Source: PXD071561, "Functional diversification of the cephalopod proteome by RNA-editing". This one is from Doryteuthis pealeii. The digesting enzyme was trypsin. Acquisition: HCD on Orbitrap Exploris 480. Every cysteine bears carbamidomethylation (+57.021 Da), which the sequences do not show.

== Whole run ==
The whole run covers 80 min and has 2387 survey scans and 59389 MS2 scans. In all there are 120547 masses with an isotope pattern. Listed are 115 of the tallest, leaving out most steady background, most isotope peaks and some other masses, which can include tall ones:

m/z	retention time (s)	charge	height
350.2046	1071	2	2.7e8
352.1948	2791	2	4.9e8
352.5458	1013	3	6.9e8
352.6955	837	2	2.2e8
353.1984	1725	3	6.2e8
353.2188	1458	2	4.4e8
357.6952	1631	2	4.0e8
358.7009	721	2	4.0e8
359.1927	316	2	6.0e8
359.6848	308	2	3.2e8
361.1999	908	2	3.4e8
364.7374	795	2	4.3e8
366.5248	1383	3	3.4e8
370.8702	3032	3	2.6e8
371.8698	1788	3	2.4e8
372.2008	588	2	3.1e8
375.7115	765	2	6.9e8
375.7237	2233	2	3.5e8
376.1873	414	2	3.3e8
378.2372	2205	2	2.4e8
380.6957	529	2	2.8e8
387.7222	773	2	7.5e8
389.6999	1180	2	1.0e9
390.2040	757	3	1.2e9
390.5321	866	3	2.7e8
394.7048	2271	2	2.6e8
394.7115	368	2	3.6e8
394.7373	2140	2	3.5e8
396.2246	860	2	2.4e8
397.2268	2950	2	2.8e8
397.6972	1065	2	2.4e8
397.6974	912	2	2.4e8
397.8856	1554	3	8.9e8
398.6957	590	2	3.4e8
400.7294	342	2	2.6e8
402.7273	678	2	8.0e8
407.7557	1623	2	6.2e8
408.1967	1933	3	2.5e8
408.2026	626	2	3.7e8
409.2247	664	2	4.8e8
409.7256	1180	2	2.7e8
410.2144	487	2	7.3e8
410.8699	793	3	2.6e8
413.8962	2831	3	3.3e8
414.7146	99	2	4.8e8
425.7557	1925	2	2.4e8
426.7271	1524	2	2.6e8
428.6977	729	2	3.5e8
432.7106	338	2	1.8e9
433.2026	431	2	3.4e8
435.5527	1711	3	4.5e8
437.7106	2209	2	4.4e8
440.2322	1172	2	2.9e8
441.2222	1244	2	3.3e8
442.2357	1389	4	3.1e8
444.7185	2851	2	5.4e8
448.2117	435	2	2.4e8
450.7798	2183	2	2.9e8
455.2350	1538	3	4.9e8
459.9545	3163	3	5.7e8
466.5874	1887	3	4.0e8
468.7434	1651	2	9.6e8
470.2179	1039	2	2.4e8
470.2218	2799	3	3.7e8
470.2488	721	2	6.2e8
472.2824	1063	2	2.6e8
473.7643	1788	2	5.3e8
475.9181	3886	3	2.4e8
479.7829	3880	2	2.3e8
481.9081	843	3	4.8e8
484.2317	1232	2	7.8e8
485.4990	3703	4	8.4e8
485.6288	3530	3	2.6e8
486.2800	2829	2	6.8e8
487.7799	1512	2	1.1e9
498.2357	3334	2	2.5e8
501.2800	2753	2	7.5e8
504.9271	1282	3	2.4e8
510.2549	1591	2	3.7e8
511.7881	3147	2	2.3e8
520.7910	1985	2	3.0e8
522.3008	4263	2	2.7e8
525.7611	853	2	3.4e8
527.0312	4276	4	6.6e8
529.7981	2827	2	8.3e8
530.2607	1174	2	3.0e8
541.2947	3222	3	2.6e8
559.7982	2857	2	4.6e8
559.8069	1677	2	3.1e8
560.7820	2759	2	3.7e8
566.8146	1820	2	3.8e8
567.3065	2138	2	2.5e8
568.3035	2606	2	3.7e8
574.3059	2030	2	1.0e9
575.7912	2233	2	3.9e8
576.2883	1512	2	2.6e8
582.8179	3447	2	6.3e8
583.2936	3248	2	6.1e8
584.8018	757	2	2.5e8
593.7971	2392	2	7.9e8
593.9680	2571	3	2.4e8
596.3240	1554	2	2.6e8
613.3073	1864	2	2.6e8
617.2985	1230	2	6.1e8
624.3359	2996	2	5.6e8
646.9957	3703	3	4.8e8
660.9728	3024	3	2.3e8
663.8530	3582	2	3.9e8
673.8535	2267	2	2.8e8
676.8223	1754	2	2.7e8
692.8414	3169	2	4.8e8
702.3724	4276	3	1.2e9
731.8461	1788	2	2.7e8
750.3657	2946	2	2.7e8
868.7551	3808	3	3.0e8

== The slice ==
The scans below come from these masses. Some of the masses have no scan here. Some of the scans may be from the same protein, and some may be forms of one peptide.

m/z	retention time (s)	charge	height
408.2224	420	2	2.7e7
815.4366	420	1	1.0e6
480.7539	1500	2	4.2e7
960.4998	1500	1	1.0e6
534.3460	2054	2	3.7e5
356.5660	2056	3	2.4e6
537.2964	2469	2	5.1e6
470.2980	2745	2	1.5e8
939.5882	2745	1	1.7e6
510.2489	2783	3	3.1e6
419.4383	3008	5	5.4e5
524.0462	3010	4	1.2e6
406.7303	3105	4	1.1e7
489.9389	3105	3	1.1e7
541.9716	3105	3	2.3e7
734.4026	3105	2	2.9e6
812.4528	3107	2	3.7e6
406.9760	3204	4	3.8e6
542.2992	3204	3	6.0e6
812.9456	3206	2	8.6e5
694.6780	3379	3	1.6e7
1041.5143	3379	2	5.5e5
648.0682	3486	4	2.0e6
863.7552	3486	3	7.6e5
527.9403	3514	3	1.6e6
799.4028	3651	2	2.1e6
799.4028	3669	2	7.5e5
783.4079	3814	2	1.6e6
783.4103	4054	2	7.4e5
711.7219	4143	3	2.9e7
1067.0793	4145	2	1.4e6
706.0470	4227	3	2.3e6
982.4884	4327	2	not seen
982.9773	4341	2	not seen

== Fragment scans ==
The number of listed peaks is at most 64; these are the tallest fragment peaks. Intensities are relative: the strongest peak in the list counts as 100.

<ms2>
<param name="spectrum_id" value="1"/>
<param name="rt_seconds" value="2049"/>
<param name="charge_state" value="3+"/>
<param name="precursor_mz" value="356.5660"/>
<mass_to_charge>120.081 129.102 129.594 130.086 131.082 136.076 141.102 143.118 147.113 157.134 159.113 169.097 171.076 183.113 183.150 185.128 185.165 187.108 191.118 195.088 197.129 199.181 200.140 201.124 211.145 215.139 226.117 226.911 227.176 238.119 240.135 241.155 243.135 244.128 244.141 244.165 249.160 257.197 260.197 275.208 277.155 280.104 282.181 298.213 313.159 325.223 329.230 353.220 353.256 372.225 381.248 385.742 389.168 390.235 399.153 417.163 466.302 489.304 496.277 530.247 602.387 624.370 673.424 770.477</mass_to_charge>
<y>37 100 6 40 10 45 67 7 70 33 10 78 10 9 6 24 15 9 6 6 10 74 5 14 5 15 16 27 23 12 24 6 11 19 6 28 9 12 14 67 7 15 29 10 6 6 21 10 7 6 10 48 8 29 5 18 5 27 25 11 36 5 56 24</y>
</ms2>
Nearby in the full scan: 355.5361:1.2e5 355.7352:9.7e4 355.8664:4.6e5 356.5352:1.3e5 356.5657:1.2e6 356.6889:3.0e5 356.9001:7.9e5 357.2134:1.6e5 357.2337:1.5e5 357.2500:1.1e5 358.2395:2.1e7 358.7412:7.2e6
Suggested sequence: IIAPALVDKK
ID confidence: secure, 99%
Fragment annotation:
129.102 → y1-18
129.594 → y2-17^2
130.086 → y1-17
147.113 → y1
187.108 → y3-17^2
199.181 → a2
227.176 → b2
240.135 → int APA
257.197 → y2-18
275.208 → y2
282.181 → int IAP
298.213 → b3
353.220 → int IAPA
372.225 → y3-18
381.248 → int PALV
385.742 → y7^2
390.235 → y3
466.302 → b5
489.304 → y4
496.277 → int PALVD
602.387 → y5
624.370 → int PALVDK
673.424 → y6
770.477 → y7

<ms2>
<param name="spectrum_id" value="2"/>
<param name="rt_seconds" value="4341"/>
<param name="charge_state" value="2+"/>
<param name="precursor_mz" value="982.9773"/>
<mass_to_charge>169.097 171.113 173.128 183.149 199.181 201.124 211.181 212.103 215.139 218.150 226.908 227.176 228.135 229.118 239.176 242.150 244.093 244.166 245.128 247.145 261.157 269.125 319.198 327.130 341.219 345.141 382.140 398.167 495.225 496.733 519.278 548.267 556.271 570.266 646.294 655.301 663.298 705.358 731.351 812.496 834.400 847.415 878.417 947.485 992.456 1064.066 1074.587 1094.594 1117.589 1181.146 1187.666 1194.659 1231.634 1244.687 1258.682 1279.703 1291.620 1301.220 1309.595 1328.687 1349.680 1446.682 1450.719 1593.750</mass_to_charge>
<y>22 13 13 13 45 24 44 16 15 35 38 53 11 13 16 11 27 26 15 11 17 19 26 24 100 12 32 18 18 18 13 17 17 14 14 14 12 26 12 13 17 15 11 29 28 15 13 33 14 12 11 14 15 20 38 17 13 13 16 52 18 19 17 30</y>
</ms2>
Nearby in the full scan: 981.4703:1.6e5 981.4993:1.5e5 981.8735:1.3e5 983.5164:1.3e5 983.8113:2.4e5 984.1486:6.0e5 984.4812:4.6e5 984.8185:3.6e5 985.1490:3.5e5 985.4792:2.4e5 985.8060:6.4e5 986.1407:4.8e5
Suggested sequence: DQTAVDN(deam)FLLALDGTENK
ID confidence: favoured, 75%
Fragment annotation:
244.093 → b2
261.157 → y2
327.130 → b3-18
345.141 → b3
398.167 → b4-18
548.267 → y5
663.298 → y6
847.415 → y8
1450.719 → y13

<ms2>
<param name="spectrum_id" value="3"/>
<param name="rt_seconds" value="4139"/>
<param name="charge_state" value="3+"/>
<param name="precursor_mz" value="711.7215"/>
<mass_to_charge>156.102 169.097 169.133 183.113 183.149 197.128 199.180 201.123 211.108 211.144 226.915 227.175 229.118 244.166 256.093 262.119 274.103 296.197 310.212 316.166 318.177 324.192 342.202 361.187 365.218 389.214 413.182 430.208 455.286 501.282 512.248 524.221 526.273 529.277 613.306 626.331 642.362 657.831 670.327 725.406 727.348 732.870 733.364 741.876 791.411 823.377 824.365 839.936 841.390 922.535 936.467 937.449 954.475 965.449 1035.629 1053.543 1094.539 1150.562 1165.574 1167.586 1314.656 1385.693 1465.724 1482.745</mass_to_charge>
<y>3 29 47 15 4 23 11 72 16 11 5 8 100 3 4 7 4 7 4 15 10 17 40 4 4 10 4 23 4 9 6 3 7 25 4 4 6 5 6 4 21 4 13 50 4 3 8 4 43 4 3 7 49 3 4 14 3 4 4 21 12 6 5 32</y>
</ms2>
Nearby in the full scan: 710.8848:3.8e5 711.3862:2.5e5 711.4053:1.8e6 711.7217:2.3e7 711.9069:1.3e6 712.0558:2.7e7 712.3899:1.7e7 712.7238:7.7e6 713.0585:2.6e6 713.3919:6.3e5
Suggested sequence: EVILPVPAFNVINGGSHAGNK
ID confidence: secure, 99%
Fragment annotation:
169.097 → int PA
169.133 → int PV-28
183.149 → int LP-28
197.128 → int PV
199.180 → int IL-28
201.123 → a2
211.108 → b2-18
211.144 → int LP
227.175 → int IL
229.118 → b2
262.119 → int FN
310.212 → int LPV
316.166 → int PAF
318.177 → y3
324.192 → b3-18
342.202 → b3
361.187 → int FNV
365.218 → int PVPA
389.214 → y4
430.208 → int PAFN
455.286 → b4
526.273 → y5
529.277 → int PAFNV
613.306 → y6
626.331 → int PVPAFN
642.362 → int PAFNVI
657.831 → y13^2
670.327 → y7
727.348 → y8
732.870 → y15-18^2
733.364 → y15-17^2
741.876 → y15^2
791.411 → y16^2
823.377 → y9-18
824.365 → y9-17
839.936 → y17^2
841.390 → y9
936.467 → y10-18
937.449 → y10-17
954.475 → y10
1053.543 → y11
1150.562 → y12-17
1167.586 → y12
1314.656 → y13
1385.693 → y14
1465.724 → y15-17
1482.745 → y15

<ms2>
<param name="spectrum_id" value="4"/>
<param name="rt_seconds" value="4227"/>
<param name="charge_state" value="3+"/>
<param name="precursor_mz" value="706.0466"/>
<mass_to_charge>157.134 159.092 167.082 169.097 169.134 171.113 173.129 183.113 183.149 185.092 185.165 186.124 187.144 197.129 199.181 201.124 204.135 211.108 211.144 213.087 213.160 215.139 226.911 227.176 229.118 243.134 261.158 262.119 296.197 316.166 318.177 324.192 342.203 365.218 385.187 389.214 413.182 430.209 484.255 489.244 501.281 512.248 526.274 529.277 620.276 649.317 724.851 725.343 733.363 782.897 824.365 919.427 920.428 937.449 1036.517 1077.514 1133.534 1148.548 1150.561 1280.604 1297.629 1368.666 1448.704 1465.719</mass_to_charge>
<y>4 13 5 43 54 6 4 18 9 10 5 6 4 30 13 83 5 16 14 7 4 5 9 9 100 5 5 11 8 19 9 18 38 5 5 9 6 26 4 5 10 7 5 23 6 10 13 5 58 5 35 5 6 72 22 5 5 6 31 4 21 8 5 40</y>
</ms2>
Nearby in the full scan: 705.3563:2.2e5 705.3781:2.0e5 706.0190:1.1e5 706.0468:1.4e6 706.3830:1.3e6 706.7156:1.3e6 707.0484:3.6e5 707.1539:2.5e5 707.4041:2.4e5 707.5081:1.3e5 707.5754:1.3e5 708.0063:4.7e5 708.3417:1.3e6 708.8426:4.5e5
Against scan 3, this peptide measures about 17.02 Da lighter. Recurring here: scan 3's b2, b3, y3, y4 and y5. Moved by the same mass: that scan's y9 to 824.365, y10 to 937.449, y11 to 1036.517, y12 to 1150.561, y13 to 1297.629.
Suggested sequence: EVILPVPAFNVIN(-nh3)GGSHAGNK
ID confidence: favoured, 70%
Fragment annotation:
169.097 → int PA
169.134 → int PV-28
183.149 → int LP-28
185.165 → int VI-28
197.129 → int PV
199.181 → int IL-28
201.124 → a2
211.108 → b2-18
211.144 → int LP
213.160 → int VI
227.176 → int IL
229.118 → b2
261.158 → y2
262.119 → int FN
316.166 → int PAF
318.177 → y3
324.192 → b3-18
342.203 → b3
365.218 → int PVPA
389.214 → y4
430.209 → int PAFN
526.274 → y5
529.277 → int PAFNV
649.317 → y13^2
724.851 → y15-17^2
733.363 → y15^2
782.897 → y16^2
824.365 → y9
920.428 → y10-17
937.449 → y10
1036.517 → y11
1133.534 → y12-17
1150.561 → y12
1280.604 → y13-17
1297.629 → y13
1368.666 → y14
1448.704 → y15-17
1465.719 → y15

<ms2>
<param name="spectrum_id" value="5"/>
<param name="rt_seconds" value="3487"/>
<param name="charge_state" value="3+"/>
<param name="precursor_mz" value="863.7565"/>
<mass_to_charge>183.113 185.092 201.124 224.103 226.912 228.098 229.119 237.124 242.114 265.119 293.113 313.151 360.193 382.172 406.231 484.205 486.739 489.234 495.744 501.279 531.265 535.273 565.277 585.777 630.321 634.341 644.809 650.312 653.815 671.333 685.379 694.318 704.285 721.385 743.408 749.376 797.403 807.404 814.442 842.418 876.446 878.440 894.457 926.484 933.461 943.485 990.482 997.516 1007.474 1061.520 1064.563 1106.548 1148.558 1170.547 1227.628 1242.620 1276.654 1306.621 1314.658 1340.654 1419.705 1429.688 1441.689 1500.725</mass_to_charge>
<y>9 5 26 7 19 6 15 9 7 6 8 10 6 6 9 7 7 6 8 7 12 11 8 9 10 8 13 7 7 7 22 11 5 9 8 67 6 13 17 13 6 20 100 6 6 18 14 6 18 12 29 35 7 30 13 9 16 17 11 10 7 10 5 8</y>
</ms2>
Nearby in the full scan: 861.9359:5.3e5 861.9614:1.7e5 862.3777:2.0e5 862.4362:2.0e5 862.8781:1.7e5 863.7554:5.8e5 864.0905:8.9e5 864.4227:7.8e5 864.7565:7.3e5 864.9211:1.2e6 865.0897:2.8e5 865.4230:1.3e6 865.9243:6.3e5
Suggested sequence: GM(ox)FRAAVPSGASTGIYEALEM(ox)RDK
ID confidence: secure, 99%
Fragment annotation:
224.103 → int PSG-18
242.114 → int PSG
313.151 → int PSGA
486.739 → b10-18^2
495.744 → b10^2
501.279 → y4-64
531.265 → b11^2
565.277 → y4
585.777 → y9^2
630.321 → y5-64
644.809 → b14-18^2
650.312 → b6
653.815 → b14^2
685.379 → b7-64
694.318 → y5
721.385 → a7
743.408 → y6-64
749.376 → b7
807.404 → y6
814.442 → y7-64
842.418 → precursor-64^3
878.440 → y7
926.484 → b10-64
933.461 → b9
943.485 → y8-64
990.482 → b10
997.516 → b11-64
1007.474 → y8
1061.520 → b11
1106.548 → y9-64
1148.558 → b12
1170.547 → y9
1242.620 → b14-64
1276.654 → y11-64
1306.621 → b14
1340.654 → y11
1419.705 → b15
1441.689 → y12

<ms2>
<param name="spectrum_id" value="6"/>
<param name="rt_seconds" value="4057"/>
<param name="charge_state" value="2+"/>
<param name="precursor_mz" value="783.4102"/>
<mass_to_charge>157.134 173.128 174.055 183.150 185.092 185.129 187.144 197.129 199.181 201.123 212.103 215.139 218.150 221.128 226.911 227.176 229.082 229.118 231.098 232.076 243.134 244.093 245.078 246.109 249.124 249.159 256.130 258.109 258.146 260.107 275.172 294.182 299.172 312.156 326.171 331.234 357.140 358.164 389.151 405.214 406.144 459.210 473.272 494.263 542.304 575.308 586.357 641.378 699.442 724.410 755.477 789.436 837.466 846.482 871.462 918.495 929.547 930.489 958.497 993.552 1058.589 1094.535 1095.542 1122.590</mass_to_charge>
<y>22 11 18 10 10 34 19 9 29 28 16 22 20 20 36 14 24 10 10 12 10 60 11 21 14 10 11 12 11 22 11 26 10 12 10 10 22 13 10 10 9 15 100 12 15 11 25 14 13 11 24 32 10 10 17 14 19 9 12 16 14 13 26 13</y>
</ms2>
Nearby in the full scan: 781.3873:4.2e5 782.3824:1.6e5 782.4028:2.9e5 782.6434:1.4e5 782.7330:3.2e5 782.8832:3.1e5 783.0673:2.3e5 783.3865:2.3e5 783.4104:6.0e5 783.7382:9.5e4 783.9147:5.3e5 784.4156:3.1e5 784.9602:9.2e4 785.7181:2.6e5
Suggested sequence: LAMQEFM(ox)ILPTGAK
ID confidence: secure, 99%
Fragment annotation:
157.134 → a2
185.129 → b2
201.123 → y2-17
218.150 → y2
256.130 → int PTG
258.146 → y3-17
275.172 → y3
389.151 → int MQE
473.272 → y5
586.357 → y6
699.442 → y7
846.482 → y8
929.547 → y9-64
993.552 → y9
1058.589 → y10-64
1122.590 → y10

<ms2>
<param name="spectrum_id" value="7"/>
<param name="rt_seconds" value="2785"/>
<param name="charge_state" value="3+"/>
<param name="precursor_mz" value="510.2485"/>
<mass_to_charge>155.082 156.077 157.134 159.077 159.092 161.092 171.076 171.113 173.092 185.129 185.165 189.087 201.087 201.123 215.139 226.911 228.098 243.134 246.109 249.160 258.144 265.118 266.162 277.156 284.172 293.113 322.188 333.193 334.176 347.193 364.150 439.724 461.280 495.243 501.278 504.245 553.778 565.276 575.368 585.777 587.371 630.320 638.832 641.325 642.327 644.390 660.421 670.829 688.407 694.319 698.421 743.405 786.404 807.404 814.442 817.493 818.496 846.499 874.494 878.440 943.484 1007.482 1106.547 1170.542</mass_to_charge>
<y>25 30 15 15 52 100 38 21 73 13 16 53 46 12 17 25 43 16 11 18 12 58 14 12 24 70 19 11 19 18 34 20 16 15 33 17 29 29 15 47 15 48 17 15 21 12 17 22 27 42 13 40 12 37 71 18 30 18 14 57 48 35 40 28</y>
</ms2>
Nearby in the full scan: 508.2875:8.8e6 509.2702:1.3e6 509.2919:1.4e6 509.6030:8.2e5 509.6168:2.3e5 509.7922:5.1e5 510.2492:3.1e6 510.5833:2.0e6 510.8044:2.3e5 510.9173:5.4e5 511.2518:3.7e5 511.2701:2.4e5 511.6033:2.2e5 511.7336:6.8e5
Relative to scan 5, the neutral mass is about 1060.52 Da lighter. Shared peaks include that scan's y4, y5, y6, y7, y8, y9 and y9^2.
Suggested sequence: STGIYEALEM(ox)RDK
ID confidence: secure, 99%
Fragment annotation:
161.092 → a2
171.076 → b2-18
189.087 → b2
228.098 → b3-18
246.109 → b3
334.176 → int GIY
364.150 → int YEA
439.724 → y7^2
495.243 → y8-18^2
501.278 → y4-64
504.245 → y8^2
553.778 → y9-64^2
565.276 → y4
585.777 → y9^2
630.320 → y5-64
638.832 → y11-64^2
670.829 → y11^2
694.319 → y5
743.405 → y6-64
807.404 → y6
814.442 → y7-64
878.440 → y7
943.484 → y8-64
1007.482 → y8
1106.547 → y9-64
1170.542 → y9

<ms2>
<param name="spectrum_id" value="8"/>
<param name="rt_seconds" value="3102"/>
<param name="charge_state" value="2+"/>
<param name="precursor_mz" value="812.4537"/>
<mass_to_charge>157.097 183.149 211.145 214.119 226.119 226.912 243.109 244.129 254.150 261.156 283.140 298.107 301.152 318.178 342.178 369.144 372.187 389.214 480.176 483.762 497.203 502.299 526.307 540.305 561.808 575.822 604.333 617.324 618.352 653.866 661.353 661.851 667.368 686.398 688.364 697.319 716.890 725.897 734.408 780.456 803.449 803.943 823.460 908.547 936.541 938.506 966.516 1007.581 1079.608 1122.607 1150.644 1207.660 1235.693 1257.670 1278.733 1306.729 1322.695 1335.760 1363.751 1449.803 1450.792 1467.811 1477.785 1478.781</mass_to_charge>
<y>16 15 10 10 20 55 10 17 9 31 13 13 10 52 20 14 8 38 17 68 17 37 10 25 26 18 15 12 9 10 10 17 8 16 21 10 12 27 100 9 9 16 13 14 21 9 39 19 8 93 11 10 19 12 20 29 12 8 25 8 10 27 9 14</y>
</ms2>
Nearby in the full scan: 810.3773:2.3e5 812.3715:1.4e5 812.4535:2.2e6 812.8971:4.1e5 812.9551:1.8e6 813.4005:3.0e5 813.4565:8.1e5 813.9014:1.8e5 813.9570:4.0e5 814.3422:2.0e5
Suggested sequence: GVPLYRHIADLAGNK
ID confidence: secure, 99%
Fragment annotation:
157.097 → b2
183.149 → int PL-28
211.145 → int PL
243.109 → int AGN
244.129 → y2-17
254.150 → b3
261.156 → y2
301.152 → y3-17
318.178 → y3
372.187 → y4-17
389.214 → y4
502.299 → y5
561.808 → b10^2
617.324 → y6
618.352 → b11^2
653.866 → b12^2
667.368 → int PLYRH
686.398 → b6
688.364 → y7
725.897 → y13-17^2
734.408 → y13^2
780.456 → int PLYRHI
803.449 → precursor-18^2
803.943 → precursor-17^2
823.460 → b7
908.547 → a8
936.541 → b8
938.506 → y9
1007.581 → b9
1122.607 → b10
1235.693 → b11
1257.670 → y11
1278.733 → a12
1306.729 → b12
1335.760 → a13
1363.751 → b13
1449.803 → y13-18
1450.792 → y13-17
1467.811 → y13
1477.785 → b14
1478.781 → b14+i

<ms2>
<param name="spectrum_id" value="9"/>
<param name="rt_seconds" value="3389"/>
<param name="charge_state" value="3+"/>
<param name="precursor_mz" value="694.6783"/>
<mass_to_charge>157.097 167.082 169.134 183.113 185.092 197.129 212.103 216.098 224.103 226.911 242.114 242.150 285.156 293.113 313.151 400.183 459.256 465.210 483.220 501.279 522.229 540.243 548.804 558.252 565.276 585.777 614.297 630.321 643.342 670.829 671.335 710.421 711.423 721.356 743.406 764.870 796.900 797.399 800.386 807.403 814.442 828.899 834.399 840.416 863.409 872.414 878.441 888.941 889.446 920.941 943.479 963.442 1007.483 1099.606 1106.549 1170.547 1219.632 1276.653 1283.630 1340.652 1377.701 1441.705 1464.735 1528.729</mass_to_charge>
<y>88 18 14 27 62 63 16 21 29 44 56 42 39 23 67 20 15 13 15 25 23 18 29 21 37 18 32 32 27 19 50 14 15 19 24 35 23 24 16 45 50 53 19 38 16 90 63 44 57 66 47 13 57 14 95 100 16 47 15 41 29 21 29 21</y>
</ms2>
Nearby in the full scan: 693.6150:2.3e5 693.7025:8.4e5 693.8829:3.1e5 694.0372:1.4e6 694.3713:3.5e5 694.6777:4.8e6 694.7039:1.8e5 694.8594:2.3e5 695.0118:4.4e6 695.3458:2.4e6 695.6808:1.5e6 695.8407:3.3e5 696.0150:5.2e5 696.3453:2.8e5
Compared with scan 5, this peptide measures about 507.23 Da lighter. Shared peaks include that scan's y4, y6, y7, y8, y9, y9^2, y11 and y12.
Suggested sequence: AAVPSGASTGIYEALEM(ox)RDK
ID confidence: secure, 99%
Fragment annotation:
216.098 → int SGA
224.103 → int PSG-18
242.114 → int PSG
242.150 → b3
313.151 → int PSGA
400.183 → int PSGAS
501.279 → y4-64
565.276 → y4
585.777 → y9^2
614.297 → y17^3
630.321 → y5-64
670.829 → y11^2
721.356 → y12^2
743.406 → y6-64
764.870 → y13^2
796.900 → y15-64^2
797.399 → y15-64^2+i
800.386 → y14^2
807.403 → y6
814.442 → y7-64
828.899 → y15^2
840.416 → y16-64^2
863.409 → y16-18^2
872.414 → y16^2
878.441 → y7
888.941 → y17-64^2
889.446 → y17-64^2+i
920.941 → y17^2
943.479 → y8-64
1007.483 → y8
1106.549 → y9-64
1170.547 → y9
1219.632 → y10-64
1276.653 → y11-64
1283.630 → y10
1340.652 → y11
1377.701 → y12-64
1441.705 → y12
1464.735 → y13-64
1528.729 → y13

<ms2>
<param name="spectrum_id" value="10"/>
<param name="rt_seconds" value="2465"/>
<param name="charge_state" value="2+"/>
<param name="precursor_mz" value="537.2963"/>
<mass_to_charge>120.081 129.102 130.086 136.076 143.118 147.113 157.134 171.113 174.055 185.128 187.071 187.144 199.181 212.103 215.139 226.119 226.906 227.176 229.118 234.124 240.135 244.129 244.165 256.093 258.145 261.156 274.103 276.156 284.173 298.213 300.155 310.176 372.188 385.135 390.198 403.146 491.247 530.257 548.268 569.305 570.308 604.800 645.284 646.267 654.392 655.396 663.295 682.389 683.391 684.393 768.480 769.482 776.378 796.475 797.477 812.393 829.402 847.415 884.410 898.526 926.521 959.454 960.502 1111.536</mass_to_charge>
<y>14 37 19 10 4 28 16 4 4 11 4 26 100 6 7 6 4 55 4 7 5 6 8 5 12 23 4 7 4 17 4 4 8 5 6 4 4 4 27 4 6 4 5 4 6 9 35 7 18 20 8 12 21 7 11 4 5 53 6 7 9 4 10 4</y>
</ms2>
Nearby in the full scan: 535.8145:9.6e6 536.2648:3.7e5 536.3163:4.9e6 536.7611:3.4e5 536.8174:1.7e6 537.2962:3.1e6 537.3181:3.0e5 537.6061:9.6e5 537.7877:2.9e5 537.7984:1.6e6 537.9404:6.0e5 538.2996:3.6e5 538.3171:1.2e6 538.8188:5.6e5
Suggested sequence: LLALDGTENK
ID confidence: secure, 99%
Fragment annotation:
129.102 → y1-18
130.086 → y1-17
147.113 → y1
157.134 → int LA-28
185.128 → int LA
199.181 → a2
227.176 → b2
229.118 → int LD
244.129 → y2-17
256.093 → int DGT-18
261.156 → y2
274.103 → int DGT
298.213 → b3
300.155 → int ALD
372.188 → y3-18
390.198 → y3
403.146 → int DGTE
491.247 → y4
530.257 → y5-18
548.268 → y5
645.284 → y6-18
646.267 → y6-17
663.295 → y6
684.393 → b7
776.378 → y7
829.402 → y8-18
847.415 → y8
960.502 → y9

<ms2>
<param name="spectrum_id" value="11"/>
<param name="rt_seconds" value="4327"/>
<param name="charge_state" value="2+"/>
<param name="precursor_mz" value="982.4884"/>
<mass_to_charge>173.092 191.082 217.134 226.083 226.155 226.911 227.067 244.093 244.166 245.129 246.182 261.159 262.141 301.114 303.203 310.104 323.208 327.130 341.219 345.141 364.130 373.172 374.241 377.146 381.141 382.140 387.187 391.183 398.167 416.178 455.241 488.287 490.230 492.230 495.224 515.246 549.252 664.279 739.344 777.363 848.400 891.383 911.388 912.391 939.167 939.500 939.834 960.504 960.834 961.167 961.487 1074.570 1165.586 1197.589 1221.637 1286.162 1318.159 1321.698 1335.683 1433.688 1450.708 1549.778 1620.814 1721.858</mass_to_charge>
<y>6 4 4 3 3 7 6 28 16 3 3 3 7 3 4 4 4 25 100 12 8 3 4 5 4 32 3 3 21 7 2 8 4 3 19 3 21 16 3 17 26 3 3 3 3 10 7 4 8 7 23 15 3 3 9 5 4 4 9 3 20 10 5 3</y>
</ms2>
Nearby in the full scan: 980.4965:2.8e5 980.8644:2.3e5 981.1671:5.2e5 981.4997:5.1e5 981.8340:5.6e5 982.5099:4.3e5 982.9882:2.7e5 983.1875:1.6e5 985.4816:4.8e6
Suggested sequence: DQTAVDNFLLALDGTENK
ID confidence: probable, 85%
Fragment annotation:
226.083 → b2-18
227.067 → b2-17
244.093 → b2
261.159 → y2
327.130 → b3-18
345.141 → b3
373.172 → y3-17
398.167 → b4-18
416.178 → b4
515.246 → b5
891.383 → b8
960.504 → y9

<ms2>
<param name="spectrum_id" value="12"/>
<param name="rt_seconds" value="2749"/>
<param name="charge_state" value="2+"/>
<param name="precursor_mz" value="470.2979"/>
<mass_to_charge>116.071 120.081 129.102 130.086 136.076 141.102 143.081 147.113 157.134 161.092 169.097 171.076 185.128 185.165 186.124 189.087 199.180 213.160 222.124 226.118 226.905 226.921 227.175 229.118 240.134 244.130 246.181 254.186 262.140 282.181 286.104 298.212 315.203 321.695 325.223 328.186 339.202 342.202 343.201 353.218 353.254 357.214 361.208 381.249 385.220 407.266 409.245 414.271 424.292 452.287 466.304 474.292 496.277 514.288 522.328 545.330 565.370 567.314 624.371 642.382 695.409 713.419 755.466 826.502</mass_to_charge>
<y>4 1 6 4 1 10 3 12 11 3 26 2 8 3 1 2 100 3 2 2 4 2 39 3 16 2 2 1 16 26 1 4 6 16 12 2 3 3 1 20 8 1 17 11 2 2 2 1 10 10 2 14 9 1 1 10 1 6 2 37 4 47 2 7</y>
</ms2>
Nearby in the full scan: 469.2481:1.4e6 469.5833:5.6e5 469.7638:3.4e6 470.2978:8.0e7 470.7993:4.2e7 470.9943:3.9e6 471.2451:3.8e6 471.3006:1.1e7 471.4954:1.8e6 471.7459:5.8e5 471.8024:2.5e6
Relative to scan 1, the neutral mass is about 128.09 Da lighter. Recurring here: scan 1's b2, b3, b5 and y1. Shifted by that mass: scan 1's y3 to 262.140 (y2 here), y4 to 361.208 (y3 here), y5 to 474.292 (y4 here), y6 to 545.330 (y5 here), y7 to 642.382 (y6 here).
Suggested sequence: IIAPALVDK
ID confidence: secure, 99%
Fragment annotation:
129.102 → y1-18
130.086 → y1-17
141.102 → int AP-28
147.113 → y1
157.134 → int IA-28
169.097 → int AP
185.128 → int IA
185.165 → int LV-28
199.180 → a2
213.160 → int LV
227.175 → b2
240.134 → int APA
244.130 → y2-18
262.140 → y2
282.181 → int IAP
298.212 → b3
321.695 → y6^2
328.186 → int LVD
343.201 → y3-18
353.218 → int IAPA
357.214 → y7^2
361.208 → y3
381.249 → int PALV
466.304 → b5
474.292 → y4
496.277 → int PALVD
545.330 → y5
624.371 → y6-18
642.382 → y6
695.409 → y7-18
713.419 → y7
826.502 → y8

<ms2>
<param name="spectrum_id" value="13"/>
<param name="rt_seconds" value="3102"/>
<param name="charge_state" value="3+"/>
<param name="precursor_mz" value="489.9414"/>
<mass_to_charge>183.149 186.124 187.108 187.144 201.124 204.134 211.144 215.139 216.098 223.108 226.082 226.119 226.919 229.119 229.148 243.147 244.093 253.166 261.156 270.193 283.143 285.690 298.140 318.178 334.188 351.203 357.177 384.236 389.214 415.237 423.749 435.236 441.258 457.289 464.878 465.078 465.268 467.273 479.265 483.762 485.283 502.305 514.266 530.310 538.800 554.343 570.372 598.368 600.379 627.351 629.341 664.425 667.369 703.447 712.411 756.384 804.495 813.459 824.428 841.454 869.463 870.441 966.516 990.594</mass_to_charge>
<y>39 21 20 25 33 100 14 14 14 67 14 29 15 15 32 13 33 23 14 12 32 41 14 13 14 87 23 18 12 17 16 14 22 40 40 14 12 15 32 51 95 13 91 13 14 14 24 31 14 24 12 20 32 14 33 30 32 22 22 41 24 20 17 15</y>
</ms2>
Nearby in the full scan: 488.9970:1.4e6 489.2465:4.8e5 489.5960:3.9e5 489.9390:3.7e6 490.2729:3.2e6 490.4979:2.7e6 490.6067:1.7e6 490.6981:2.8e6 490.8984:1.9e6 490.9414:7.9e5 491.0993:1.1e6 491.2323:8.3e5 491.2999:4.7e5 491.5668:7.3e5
Relative to scan 8, this peptide measures about 156.09 Da lighter. The peaks in common include that scan's y2, y3 and y4. Moved by the same mass, divided by the ion's charge: that scan's b6 to 530.310 (b4 here), b7 to 667.369 (b5 here), b10 to 966.516 (b8 here), b10^2 to 483.762 (b8^2 here).
Suggested sequence: PLYRHIADLAGNK
ID confidence: probable, 90%
Fragment annotation:
183.149 → a2
211.144 → b2
243.147 → y2-18
261.156 → y2
318.178 → y3
334.188 → b5^2
389.214 → y4
483.762 → b8^2
530.310 → b4
538.800 → y10-18^2
629.341 → y11^2
667.369 → b5
966.516 → b8

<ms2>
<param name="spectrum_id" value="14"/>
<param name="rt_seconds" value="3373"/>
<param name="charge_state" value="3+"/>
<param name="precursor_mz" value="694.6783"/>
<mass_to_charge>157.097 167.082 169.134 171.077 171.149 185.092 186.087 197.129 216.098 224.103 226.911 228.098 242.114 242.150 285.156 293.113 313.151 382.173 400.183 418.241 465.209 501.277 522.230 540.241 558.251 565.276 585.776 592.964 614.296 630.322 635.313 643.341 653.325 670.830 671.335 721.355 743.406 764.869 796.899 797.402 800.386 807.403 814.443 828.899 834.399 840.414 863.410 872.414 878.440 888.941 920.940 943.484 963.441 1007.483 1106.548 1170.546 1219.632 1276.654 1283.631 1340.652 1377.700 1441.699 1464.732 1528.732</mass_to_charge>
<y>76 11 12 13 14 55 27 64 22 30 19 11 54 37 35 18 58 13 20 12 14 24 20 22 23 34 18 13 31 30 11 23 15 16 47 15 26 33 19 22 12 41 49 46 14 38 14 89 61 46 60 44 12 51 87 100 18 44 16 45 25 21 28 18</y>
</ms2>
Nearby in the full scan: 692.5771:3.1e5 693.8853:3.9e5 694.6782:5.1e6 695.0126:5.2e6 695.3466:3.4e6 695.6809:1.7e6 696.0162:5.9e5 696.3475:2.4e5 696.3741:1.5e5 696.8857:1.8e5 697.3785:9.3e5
The same precursor as scan 9 and at about the same time. The peaks in common include scan 9's y12^2, y13, y13^2, y14^2, y15^2, y16^2, y17^2 and y17^3.
Suggested sequence: AAVPSGASTGIYEALEM(ox)RDK
ID confidence: secure, 99%
Fragment annotation:
216.098 → int SGA
224.103 → int PSG-18
242.114 → int PSG
242.150 → b3
313.151 → int PSGA
400.183 → int PSGAS
418.241 → y3
501.277 → y4-64
565.276 → y4
585.776 → y9^2
614.296 → y17^3
630.322 → y5-64
670.830 → y11^2
721.355 → y12^2
743.406 → y6-64
764.869 → y13^2
796.899 → y15-64^2
797.402 → y15-64^2+i
800.386 → y14^2
807.403 → y6
814.443 → y7-64
828.899 → y15^2
840.414 → y16-64^2
863.410 → y16-18^2
872.414 → y16^2
878.440 → y7
888.941 → y17-64^2
920.940 → y17^2
943.484 → y8-64
1007.483 → y8
1106.548 → y9-64
1170.546 → y9
1219.632 → y10-64
1276.654 → y11-64
1283.631 → y10
1340.652 → y11
1377.700 → y12-64
1441.699 → y12
1464.732 → y13-64
1528.732 → y13

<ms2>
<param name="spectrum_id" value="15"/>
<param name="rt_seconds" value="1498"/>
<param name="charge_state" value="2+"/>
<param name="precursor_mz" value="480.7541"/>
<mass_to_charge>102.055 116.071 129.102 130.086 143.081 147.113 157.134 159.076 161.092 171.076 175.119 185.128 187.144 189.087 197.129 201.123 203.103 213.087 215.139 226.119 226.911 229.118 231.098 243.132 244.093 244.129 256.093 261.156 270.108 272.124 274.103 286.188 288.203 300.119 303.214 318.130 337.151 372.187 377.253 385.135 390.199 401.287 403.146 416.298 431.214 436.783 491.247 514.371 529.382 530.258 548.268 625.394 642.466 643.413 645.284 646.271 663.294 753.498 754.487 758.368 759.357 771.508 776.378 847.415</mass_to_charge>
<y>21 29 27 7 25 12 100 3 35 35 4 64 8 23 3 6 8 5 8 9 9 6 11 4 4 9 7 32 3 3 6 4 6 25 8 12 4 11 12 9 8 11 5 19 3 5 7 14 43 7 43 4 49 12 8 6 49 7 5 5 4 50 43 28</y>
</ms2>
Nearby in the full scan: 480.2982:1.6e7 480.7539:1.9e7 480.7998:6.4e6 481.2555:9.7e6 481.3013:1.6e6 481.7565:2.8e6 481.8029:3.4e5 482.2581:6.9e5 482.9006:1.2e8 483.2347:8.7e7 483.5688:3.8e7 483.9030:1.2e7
Relative to scan 10, the neutral mass is about 113.08 Da lighter. The peaks in common include that scan's y1, y2, y3, y4, y5, y6, y7 and y8. Moved by the same mass: scan 10's b3 to 185.128 (b2 here).
Suggested sequence: LALDGTENK
ID confidence: secure, 99%
Fragment annotation:
102.055 → imm. E
129.102 → y1-18
130.086 → y1-17
147.113 → y1
157.134 → a2
159.076 → int GT
185.128 → b2
201.123 → int LD-28
203.103 → int TE-28
213.087 → int TE-18
229.118 → int LD
231.098 → int TE
244.093 → int EN
244.129 → y2-17
256.093 → int DGT-18
261.156 → y2
274.103 → int DGT
372.187 → y3-18
390.199 → y3
403.146 → int DGTE
491.247 → y4
530.258 → y5-18
548.268 → y5
645.284 → y6-18
646.271 → y6-17
663.294 → y6
758.368 → y7-18
759.357 → y7-17
776.378 → y7
847.415 → y8

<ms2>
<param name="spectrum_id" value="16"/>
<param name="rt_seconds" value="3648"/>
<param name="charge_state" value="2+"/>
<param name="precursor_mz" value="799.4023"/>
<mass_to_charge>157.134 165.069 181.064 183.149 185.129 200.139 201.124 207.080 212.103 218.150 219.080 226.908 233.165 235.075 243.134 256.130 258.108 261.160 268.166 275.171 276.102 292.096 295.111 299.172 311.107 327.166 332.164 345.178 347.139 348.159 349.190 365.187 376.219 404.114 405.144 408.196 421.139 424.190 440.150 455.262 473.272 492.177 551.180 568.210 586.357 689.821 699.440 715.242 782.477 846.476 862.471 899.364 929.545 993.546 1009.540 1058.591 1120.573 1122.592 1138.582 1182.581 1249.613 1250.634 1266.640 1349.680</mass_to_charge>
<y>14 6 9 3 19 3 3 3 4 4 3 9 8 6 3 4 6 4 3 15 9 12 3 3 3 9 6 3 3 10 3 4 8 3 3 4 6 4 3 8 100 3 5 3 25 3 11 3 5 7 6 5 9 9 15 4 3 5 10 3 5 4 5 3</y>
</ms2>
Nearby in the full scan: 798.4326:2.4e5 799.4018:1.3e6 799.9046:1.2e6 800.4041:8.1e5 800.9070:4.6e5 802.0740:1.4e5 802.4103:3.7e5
Compared with scan 6, this peptide measures about 31.98 Da heavier. Shared peaks include scan 6's y2, y3, y5, y6, y7, y8, y9 and y10.
Suggested sequence: LAM(diox)QEFM(ox)ILPTGAK
ID confidence: probable, 90%
Fragment annotation:
157.134 → a2
185.129 → b2
200.139 → y2-18
201.124 → y2-17
207.080 → int AM(diox)-28
218.150 → y2
235.075 → int AM(diox)
256.130 → int PTG
258.108 → int QE
275.171 → y3
292.096 → int M(diox)Q
295.111 → int FM(ox)
327.166 → int PTGA
348.159 → b3
376.219 → y4
408.196 → int FM(ox)I
421.139 → int M(diox)QE
455.262 → y5-18
473.272 → y5
492.177 → int AM(diox)QE
568.210 → int M(diox)QEF
586.357 → y6
699.440 → y7
782.477 → y8-64
846.476 → y8
899.364 → b7
929.545 → y9-64
993.546 → y9
1058.591 → y10-64
1122.592 → y10
1349.680 → y12-64

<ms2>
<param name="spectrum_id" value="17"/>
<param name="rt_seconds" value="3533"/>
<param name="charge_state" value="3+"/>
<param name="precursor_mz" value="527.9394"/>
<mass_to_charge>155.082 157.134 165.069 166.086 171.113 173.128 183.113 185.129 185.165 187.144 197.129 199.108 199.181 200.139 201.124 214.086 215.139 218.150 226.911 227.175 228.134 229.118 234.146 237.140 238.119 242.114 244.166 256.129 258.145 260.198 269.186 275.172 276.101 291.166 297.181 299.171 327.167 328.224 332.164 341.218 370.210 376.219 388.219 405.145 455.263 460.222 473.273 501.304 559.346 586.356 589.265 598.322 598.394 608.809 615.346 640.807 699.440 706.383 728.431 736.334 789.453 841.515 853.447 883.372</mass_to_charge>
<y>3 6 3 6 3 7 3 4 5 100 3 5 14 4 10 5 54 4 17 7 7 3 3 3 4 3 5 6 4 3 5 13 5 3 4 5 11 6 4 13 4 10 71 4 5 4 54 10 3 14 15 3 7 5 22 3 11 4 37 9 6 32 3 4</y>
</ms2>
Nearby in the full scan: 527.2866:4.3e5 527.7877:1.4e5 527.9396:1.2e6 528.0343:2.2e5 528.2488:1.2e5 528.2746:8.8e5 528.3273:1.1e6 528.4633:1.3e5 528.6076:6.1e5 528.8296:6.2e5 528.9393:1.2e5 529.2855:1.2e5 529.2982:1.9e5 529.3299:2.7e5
Relative to scan 6, the neutral mass is about 15.99 Da heavier. Recurring here: scan 6's b2, y2, y3, y5, y6 and y7.
Suggested sequence: LAM(ox)QEFM(ox)ILPTGAK
ID confidence: secure, 99%
Fragment annotation:
157.134 → a2
185.129 → b2
200.139 → y2-18
201.124 → y2-17
218.150 → y2
228.134 → y5-18^2
237.140 → y5^2
238.119 → int PTG-18
256.129 → int PTG
258.145 → y3-17
275.172 → y3
327.167 → int PTGA
332.164 → b3
341.218 → y7-18^2
376.219 → y4
405.145 → int M(ox)QE
455.263 → y5-18
460.222 → b4
473.273 → y5
586.356 → y6
589.265 → b5
699.440 → y7
736.334 → b6
883.372 → b7

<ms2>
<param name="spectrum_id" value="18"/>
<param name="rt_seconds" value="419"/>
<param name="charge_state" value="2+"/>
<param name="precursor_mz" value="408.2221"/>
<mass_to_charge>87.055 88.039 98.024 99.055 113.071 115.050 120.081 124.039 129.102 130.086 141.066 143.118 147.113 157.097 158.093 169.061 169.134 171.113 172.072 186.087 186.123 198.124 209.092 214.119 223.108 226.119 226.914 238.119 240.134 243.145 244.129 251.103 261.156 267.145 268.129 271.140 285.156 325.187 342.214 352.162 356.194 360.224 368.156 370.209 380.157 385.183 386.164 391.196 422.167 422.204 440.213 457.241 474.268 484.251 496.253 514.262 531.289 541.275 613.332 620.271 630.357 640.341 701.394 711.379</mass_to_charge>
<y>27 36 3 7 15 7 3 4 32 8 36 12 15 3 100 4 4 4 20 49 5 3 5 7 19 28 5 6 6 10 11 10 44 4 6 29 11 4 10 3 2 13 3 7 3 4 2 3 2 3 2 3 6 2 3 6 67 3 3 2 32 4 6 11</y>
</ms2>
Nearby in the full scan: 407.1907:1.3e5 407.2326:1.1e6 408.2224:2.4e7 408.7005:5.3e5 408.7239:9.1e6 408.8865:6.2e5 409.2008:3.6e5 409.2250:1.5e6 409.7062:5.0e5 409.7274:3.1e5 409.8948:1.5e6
Suggested sequence: NAVGNVNK
ID confidence: secure, 99%
Fragment annotation:
87.055 → a1
129.102 → y1-18
130.086 → y1-17
143.118 → int AV-28
147.113 → y1
157.097 → int VG
158.093 → a2
169.061 → b2-17
171.113 → int AV
172.072 → int GN
186.087 → b2
186.123 → int NV-28
214.119 → int NV
243.145 → y2-18
244.129 → y2-17
261.156 → y2
267.145 → b3-18
268.129 → b3-17
271.140 → int VGN
285.156 → b3
342.214 → y3-18
360.224 → y3
370.209 → int VGNV
385.183 → int GNVN
457.241 → y4-17
474.268 → y4
514.262 → y5-17
531.289 → y5
613.332 → y6-17
630.357 → y6
701.394 → y7

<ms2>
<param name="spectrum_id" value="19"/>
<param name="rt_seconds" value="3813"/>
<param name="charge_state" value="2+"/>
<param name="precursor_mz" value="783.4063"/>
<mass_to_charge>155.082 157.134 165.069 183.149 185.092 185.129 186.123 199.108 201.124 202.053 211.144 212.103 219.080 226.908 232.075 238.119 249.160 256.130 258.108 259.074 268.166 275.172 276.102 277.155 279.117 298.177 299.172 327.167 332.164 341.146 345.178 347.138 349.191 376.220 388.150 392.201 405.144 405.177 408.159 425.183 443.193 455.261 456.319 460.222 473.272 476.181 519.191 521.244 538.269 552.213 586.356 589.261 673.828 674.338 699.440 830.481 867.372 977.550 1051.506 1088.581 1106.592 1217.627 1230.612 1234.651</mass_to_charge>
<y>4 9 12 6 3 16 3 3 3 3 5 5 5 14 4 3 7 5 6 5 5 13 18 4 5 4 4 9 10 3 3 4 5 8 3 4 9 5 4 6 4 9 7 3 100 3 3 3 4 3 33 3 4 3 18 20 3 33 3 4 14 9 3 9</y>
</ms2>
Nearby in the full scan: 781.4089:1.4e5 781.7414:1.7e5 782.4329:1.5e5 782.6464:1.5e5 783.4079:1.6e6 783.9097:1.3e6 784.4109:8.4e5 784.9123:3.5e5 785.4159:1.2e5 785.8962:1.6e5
Same precursor as scan 6, but 4 min earlier. A modification may sit on another residue here, which would move the fragments between the two sites. The peaks in common include scan 6's b2, y3, y5, y6 and y7.
Suggested sequence: LAM(ox)QEFMILPTGAK
ID confidence: secure, 99%
Fragment annotation:
157.134 → a2
183.149 → int LP-28
185.129 → b2
199.108 → int PT
201.124 → y2-17
211.144 → int LP
219.080 → int AM(ox)
238.119 → int PTG-18
256.130 → int PTG
258.108 → int QE
268.166 → b3-64
275.172 → y3
276.102 → int M(ox)Q
279.117 → int FM
327.167 → int PTGA
332.164 → b3
347.138 → int AM(ox)Q
376.220 → y4
392.201 → int FMI
405.144 → int M(ox)QE
405.177 → int QEF
408.159 → int EFM
443.193 → b4-17
455.261 → y5-18
460.222 → b4
473.272 → y5
476.181 → int AM(ox)QE
521.244 → int EFMI
552.213 → int M(ox)QEF
586.356 → y6
589.261 → b5
699.440 → y7
830.481 → y8
867.372 → b7
977.550 → y9
1088.581 → y10-18
1106.592 → y10
1217.627 → y11-17
1234.651 → y11

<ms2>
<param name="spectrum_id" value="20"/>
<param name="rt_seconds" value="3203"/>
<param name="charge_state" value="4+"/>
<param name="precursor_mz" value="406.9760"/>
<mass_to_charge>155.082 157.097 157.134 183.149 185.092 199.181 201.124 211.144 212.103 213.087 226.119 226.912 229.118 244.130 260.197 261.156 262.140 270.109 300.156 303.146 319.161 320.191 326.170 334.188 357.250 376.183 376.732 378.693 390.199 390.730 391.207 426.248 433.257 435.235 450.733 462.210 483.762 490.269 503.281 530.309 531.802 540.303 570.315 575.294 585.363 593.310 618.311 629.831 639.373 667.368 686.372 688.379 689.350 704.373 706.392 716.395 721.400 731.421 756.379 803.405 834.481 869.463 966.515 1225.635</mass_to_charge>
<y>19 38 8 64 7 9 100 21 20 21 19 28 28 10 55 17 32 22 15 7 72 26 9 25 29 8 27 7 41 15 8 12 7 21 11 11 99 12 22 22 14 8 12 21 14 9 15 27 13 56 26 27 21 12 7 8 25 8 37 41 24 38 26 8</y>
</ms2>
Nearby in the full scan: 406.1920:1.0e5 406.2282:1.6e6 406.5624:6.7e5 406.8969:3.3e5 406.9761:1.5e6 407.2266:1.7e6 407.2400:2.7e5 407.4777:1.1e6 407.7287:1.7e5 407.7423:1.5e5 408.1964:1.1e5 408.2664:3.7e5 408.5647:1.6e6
Against scan 8, the neutral mass is about 0.98 Da heavier. The peaks in common include that scan's b2. Shifted by that mass: that scan's y2 to 262.140, y3 to 319.161, y4 to 390.199, y5 to 503.281, y6 to 618.311.
Suggested sequence: GVPLYRHIADLAGN(deam)K
ID confidence: probable, 95%
Fragment annotation:
157.097 → b2
244.130 → y2-18
262.140 → y2
300.156 → int IAD
319.161 → y3
390.199 → y4
433.257 → int LYR
490.269 → y13^3
503.281 → y5
530.309 → int PLYR
570.315 → int LYRH
618.311 → y6
629.831 → y11^2
667.368 → int PLYRH
686.372 → y12^2
689.350 → y7

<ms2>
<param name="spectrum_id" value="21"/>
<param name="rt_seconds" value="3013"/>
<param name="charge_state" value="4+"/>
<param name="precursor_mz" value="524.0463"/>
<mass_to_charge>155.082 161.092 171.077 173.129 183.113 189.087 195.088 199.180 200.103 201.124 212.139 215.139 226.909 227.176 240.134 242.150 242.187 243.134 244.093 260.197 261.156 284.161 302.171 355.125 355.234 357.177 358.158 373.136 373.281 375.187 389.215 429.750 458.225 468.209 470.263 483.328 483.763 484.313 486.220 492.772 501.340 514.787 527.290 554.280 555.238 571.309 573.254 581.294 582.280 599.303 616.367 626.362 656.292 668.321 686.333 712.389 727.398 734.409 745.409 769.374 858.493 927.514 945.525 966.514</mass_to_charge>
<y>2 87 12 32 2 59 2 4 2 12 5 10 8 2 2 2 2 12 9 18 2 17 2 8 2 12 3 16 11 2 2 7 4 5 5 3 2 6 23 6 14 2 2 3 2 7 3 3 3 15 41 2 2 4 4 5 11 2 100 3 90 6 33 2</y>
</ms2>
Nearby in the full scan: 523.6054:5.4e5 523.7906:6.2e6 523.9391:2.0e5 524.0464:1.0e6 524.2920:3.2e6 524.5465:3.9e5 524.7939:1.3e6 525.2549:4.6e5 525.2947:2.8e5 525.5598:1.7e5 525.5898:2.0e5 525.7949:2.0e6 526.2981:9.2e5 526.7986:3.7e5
Compared with scan 8, this peptide measures about 469.26 Da heavier. The peaks in common include that scan's y2, y4 and y13^2. Moved by the same mass: scan 8's b2 to 626.362 (b8 here).
Suggested sequence: AGAAAKGVPLYRHIADLAGNK
ID confidence: probable, 90%
Fragment annotation:
200.103 → b3
261.156 → y2
389.215 → y4
527.290 → b7
626.362 → b8
734.409 → y13^2

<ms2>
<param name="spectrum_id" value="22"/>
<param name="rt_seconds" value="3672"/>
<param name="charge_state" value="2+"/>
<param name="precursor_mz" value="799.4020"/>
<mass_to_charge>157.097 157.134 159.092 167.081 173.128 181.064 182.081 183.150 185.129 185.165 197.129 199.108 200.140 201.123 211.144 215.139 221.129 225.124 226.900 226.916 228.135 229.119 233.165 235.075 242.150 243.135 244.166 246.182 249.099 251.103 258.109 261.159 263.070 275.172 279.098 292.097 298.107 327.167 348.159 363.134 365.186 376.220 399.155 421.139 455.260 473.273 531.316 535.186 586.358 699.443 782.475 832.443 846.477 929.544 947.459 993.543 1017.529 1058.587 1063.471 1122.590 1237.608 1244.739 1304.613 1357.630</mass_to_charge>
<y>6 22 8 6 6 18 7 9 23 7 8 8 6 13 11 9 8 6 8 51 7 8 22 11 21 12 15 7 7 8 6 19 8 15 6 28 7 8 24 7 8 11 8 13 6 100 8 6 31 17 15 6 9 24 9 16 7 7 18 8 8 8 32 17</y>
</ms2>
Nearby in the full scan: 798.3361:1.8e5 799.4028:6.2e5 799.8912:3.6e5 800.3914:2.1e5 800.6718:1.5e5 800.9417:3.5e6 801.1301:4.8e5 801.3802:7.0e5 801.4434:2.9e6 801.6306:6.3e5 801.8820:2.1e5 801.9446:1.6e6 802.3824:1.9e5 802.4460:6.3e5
The same precursor as scan 16 and at about the same time. Recurring here: scan 16's y3, y4, y5, y6, y7, y8, y9 and y10.
Suggested sequence: LAM(diox)QEFM(ox)ILPTGAK
ID confidence: probable, 90%
Fragment annotation:
157.134 → a2
185.129 → b2
200.140 → y2-18
201.123 → y2-17
275.172 → y3
327.167 → int PTGA
348.159 → b3
363.134 → int AM(diox)Q
376.220 → y4
421.139 → int M(diox)QE
455.260 → y5-18
473.273 → y5
586.358 → y6
699.443 → y7
782.475 → y8-64
846.477 → y8
929.544 → y9-64
993.543 → y9
1058.587 → y10-64
1122.590 → y10

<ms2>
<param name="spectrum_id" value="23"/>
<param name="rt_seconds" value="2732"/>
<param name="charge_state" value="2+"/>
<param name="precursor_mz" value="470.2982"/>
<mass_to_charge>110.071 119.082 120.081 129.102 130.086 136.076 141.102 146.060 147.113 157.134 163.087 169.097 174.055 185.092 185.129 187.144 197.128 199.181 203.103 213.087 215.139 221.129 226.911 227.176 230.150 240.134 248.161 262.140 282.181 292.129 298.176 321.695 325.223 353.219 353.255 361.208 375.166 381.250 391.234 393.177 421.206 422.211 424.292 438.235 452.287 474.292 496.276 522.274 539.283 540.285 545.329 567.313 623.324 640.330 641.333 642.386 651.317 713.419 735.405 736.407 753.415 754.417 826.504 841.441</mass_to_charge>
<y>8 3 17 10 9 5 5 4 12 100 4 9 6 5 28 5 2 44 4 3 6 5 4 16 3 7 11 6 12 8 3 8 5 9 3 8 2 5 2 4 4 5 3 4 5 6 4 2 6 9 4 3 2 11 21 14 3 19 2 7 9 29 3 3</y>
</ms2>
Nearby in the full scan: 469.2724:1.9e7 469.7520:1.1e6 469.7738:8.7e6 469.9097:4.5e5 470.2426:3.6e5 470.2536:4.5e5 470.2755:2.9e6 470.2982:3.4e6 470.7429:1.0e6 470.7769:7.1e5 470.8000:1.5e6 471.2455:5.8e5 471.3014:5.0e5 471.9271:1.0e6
The same precursor as scan 12 and at about the same time. Shared peaks include that scan's y2, y3, y4, y5, y6, y6^2, y7 and y8.
Suggested sequence: IIAPALVDK
ID confidence: secure, 99%
Fragment annotation:
129.102 → y1-18
130.086 → y1-17
147.113 → y1
199.181 → a2
227.176 → b2
240.134 → int APA
262.140 → y2
282.181 → int IAP
321.695 → y6^2
353.219 → int IAPA
361.208 → y3
381.250 → int PALV
474.292 → y4
496.276 → int PALVD
545.329 → y5
642.386 → y6
713.419 → y7
826.504 → y8

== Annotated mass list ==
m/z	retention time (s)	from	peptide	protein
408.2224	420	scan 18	NAVGNVNK	Enolase (O02654)
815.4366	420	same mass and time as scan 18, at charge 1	NAVGNVNK	Enolase (O02654)
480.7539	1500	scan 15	LALDGTENK	Enolase (O02654)
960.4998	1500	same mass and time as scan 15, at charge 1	LALDGTENK	Enolase (O02654)
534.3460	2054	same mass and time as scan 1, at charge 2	IIAPALVDKK	Enolase (O02654)
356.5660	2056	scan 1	IIAPALVDKK	Enolase (O02654)
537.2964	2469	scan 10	LLALDGTENK	Enolase (O02654)
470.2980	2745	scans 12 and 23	IIAPALVDK	Enolase (O02654)
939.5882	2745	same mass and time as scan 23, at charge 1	IIAPALVDK	Enolase (O02654)
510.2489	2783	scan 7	STGIYEALEM(ox)RDK	Enolase (O02654)
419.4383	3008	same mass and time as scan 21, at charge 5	AGAAAKGVPLYRHIADLAGNK	Enolase (O02654)
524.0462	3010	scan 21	AGAAAKGVPLYRHIADLAGNK	Enolase (O02654)
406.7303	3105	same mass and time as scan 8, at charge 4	GVPLYRHIADLAGNK	Enolase (O02654)
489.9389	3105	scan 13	PLYRHIADLAGNK	Enolase (O02654)
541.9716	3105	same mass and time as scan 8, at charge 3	GVPLYRHIADLAGNK	Enolase (O02654)
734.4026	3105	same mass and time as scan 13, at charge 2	PLYRHIADLAGNK	Enolase (O02654)
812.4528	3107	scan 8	GVPLYRHIADLAGNK	Enolase (O02654)
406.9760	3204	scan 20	GVPLYRHIADLAGN(deam)K	Enolase (O02654)
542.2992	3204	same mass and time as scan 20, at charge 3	GVPLYRHIADLAGN(deam)K	Enolase (O02654)
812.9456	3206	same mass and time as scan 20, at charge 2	GVPLYRHIADLAGN(deam)K	Enolase (O02654)
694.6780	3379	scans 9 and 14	AAVPSGASTGIYEALEM(ox)RDK	Enolase (O02654)
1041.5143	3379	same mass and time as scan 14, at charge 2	AAVPSGASTGIYEALEM(ox)RDK	Enolase (O02654)
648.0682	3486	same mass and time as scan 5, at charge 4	GM(ox)FRAAVPSGASTGIYEALEM(ox)RDK	Enolase (O02654)
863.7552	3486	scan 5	GM(ox)FRAAVPSGASTGIYEALEM(ox)RDK	Enolase (O02654)
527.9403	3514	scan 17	LAM(ox)QEFM(ox)ILPTGAK	Enolase (O02654)
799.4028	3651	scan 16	LAM(diox)QEFM(ox)ILPTGAK	Enolase (O02654)
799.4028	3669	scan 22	LAM(diox)QEFM(ox)ILPTGAK	Enolase (O02654)
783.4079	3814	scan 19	LAM(ox)QEFMILPTGAK	Enolase (O02654)
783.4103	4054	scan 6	LAMQEFM(ox)ILPTGAK	Enolase (O02654)
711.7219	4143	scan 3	EVILPVPAFNVINGGSHAGNK	Enolase (O02654)
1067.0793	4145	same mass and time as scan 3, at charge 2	EVILPVPAFNVINGGSHAGNK	Enolase (O02654)
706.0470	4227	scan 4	EVILPVPAFNVIN(-nh3)GGSHAGNK (uncertain)	Enolase (O02654), if the peptide is right
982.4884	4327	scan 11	DQTAVDNFLLALDGTENK	Enolase (O02654)
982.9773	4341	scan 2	DQTAVDN(deam)FLLALDGTENK (uncertain)	Enolase (O02654), if the peptide is right

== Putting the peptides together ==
- Scans 1, 3, 5, 6, 7, 8, 9, 10, 11, 12, 13, 14, 15, 16, 17, 18, 19, 20, 21, 22 and 23: 14 peptides of Enolase (O02654, Doryteuthis pealeii). These scans cover residues 29-52, 64-81, 86-103 and 121-176 of its 434 residues. Scans 2 and 4 may belong here too.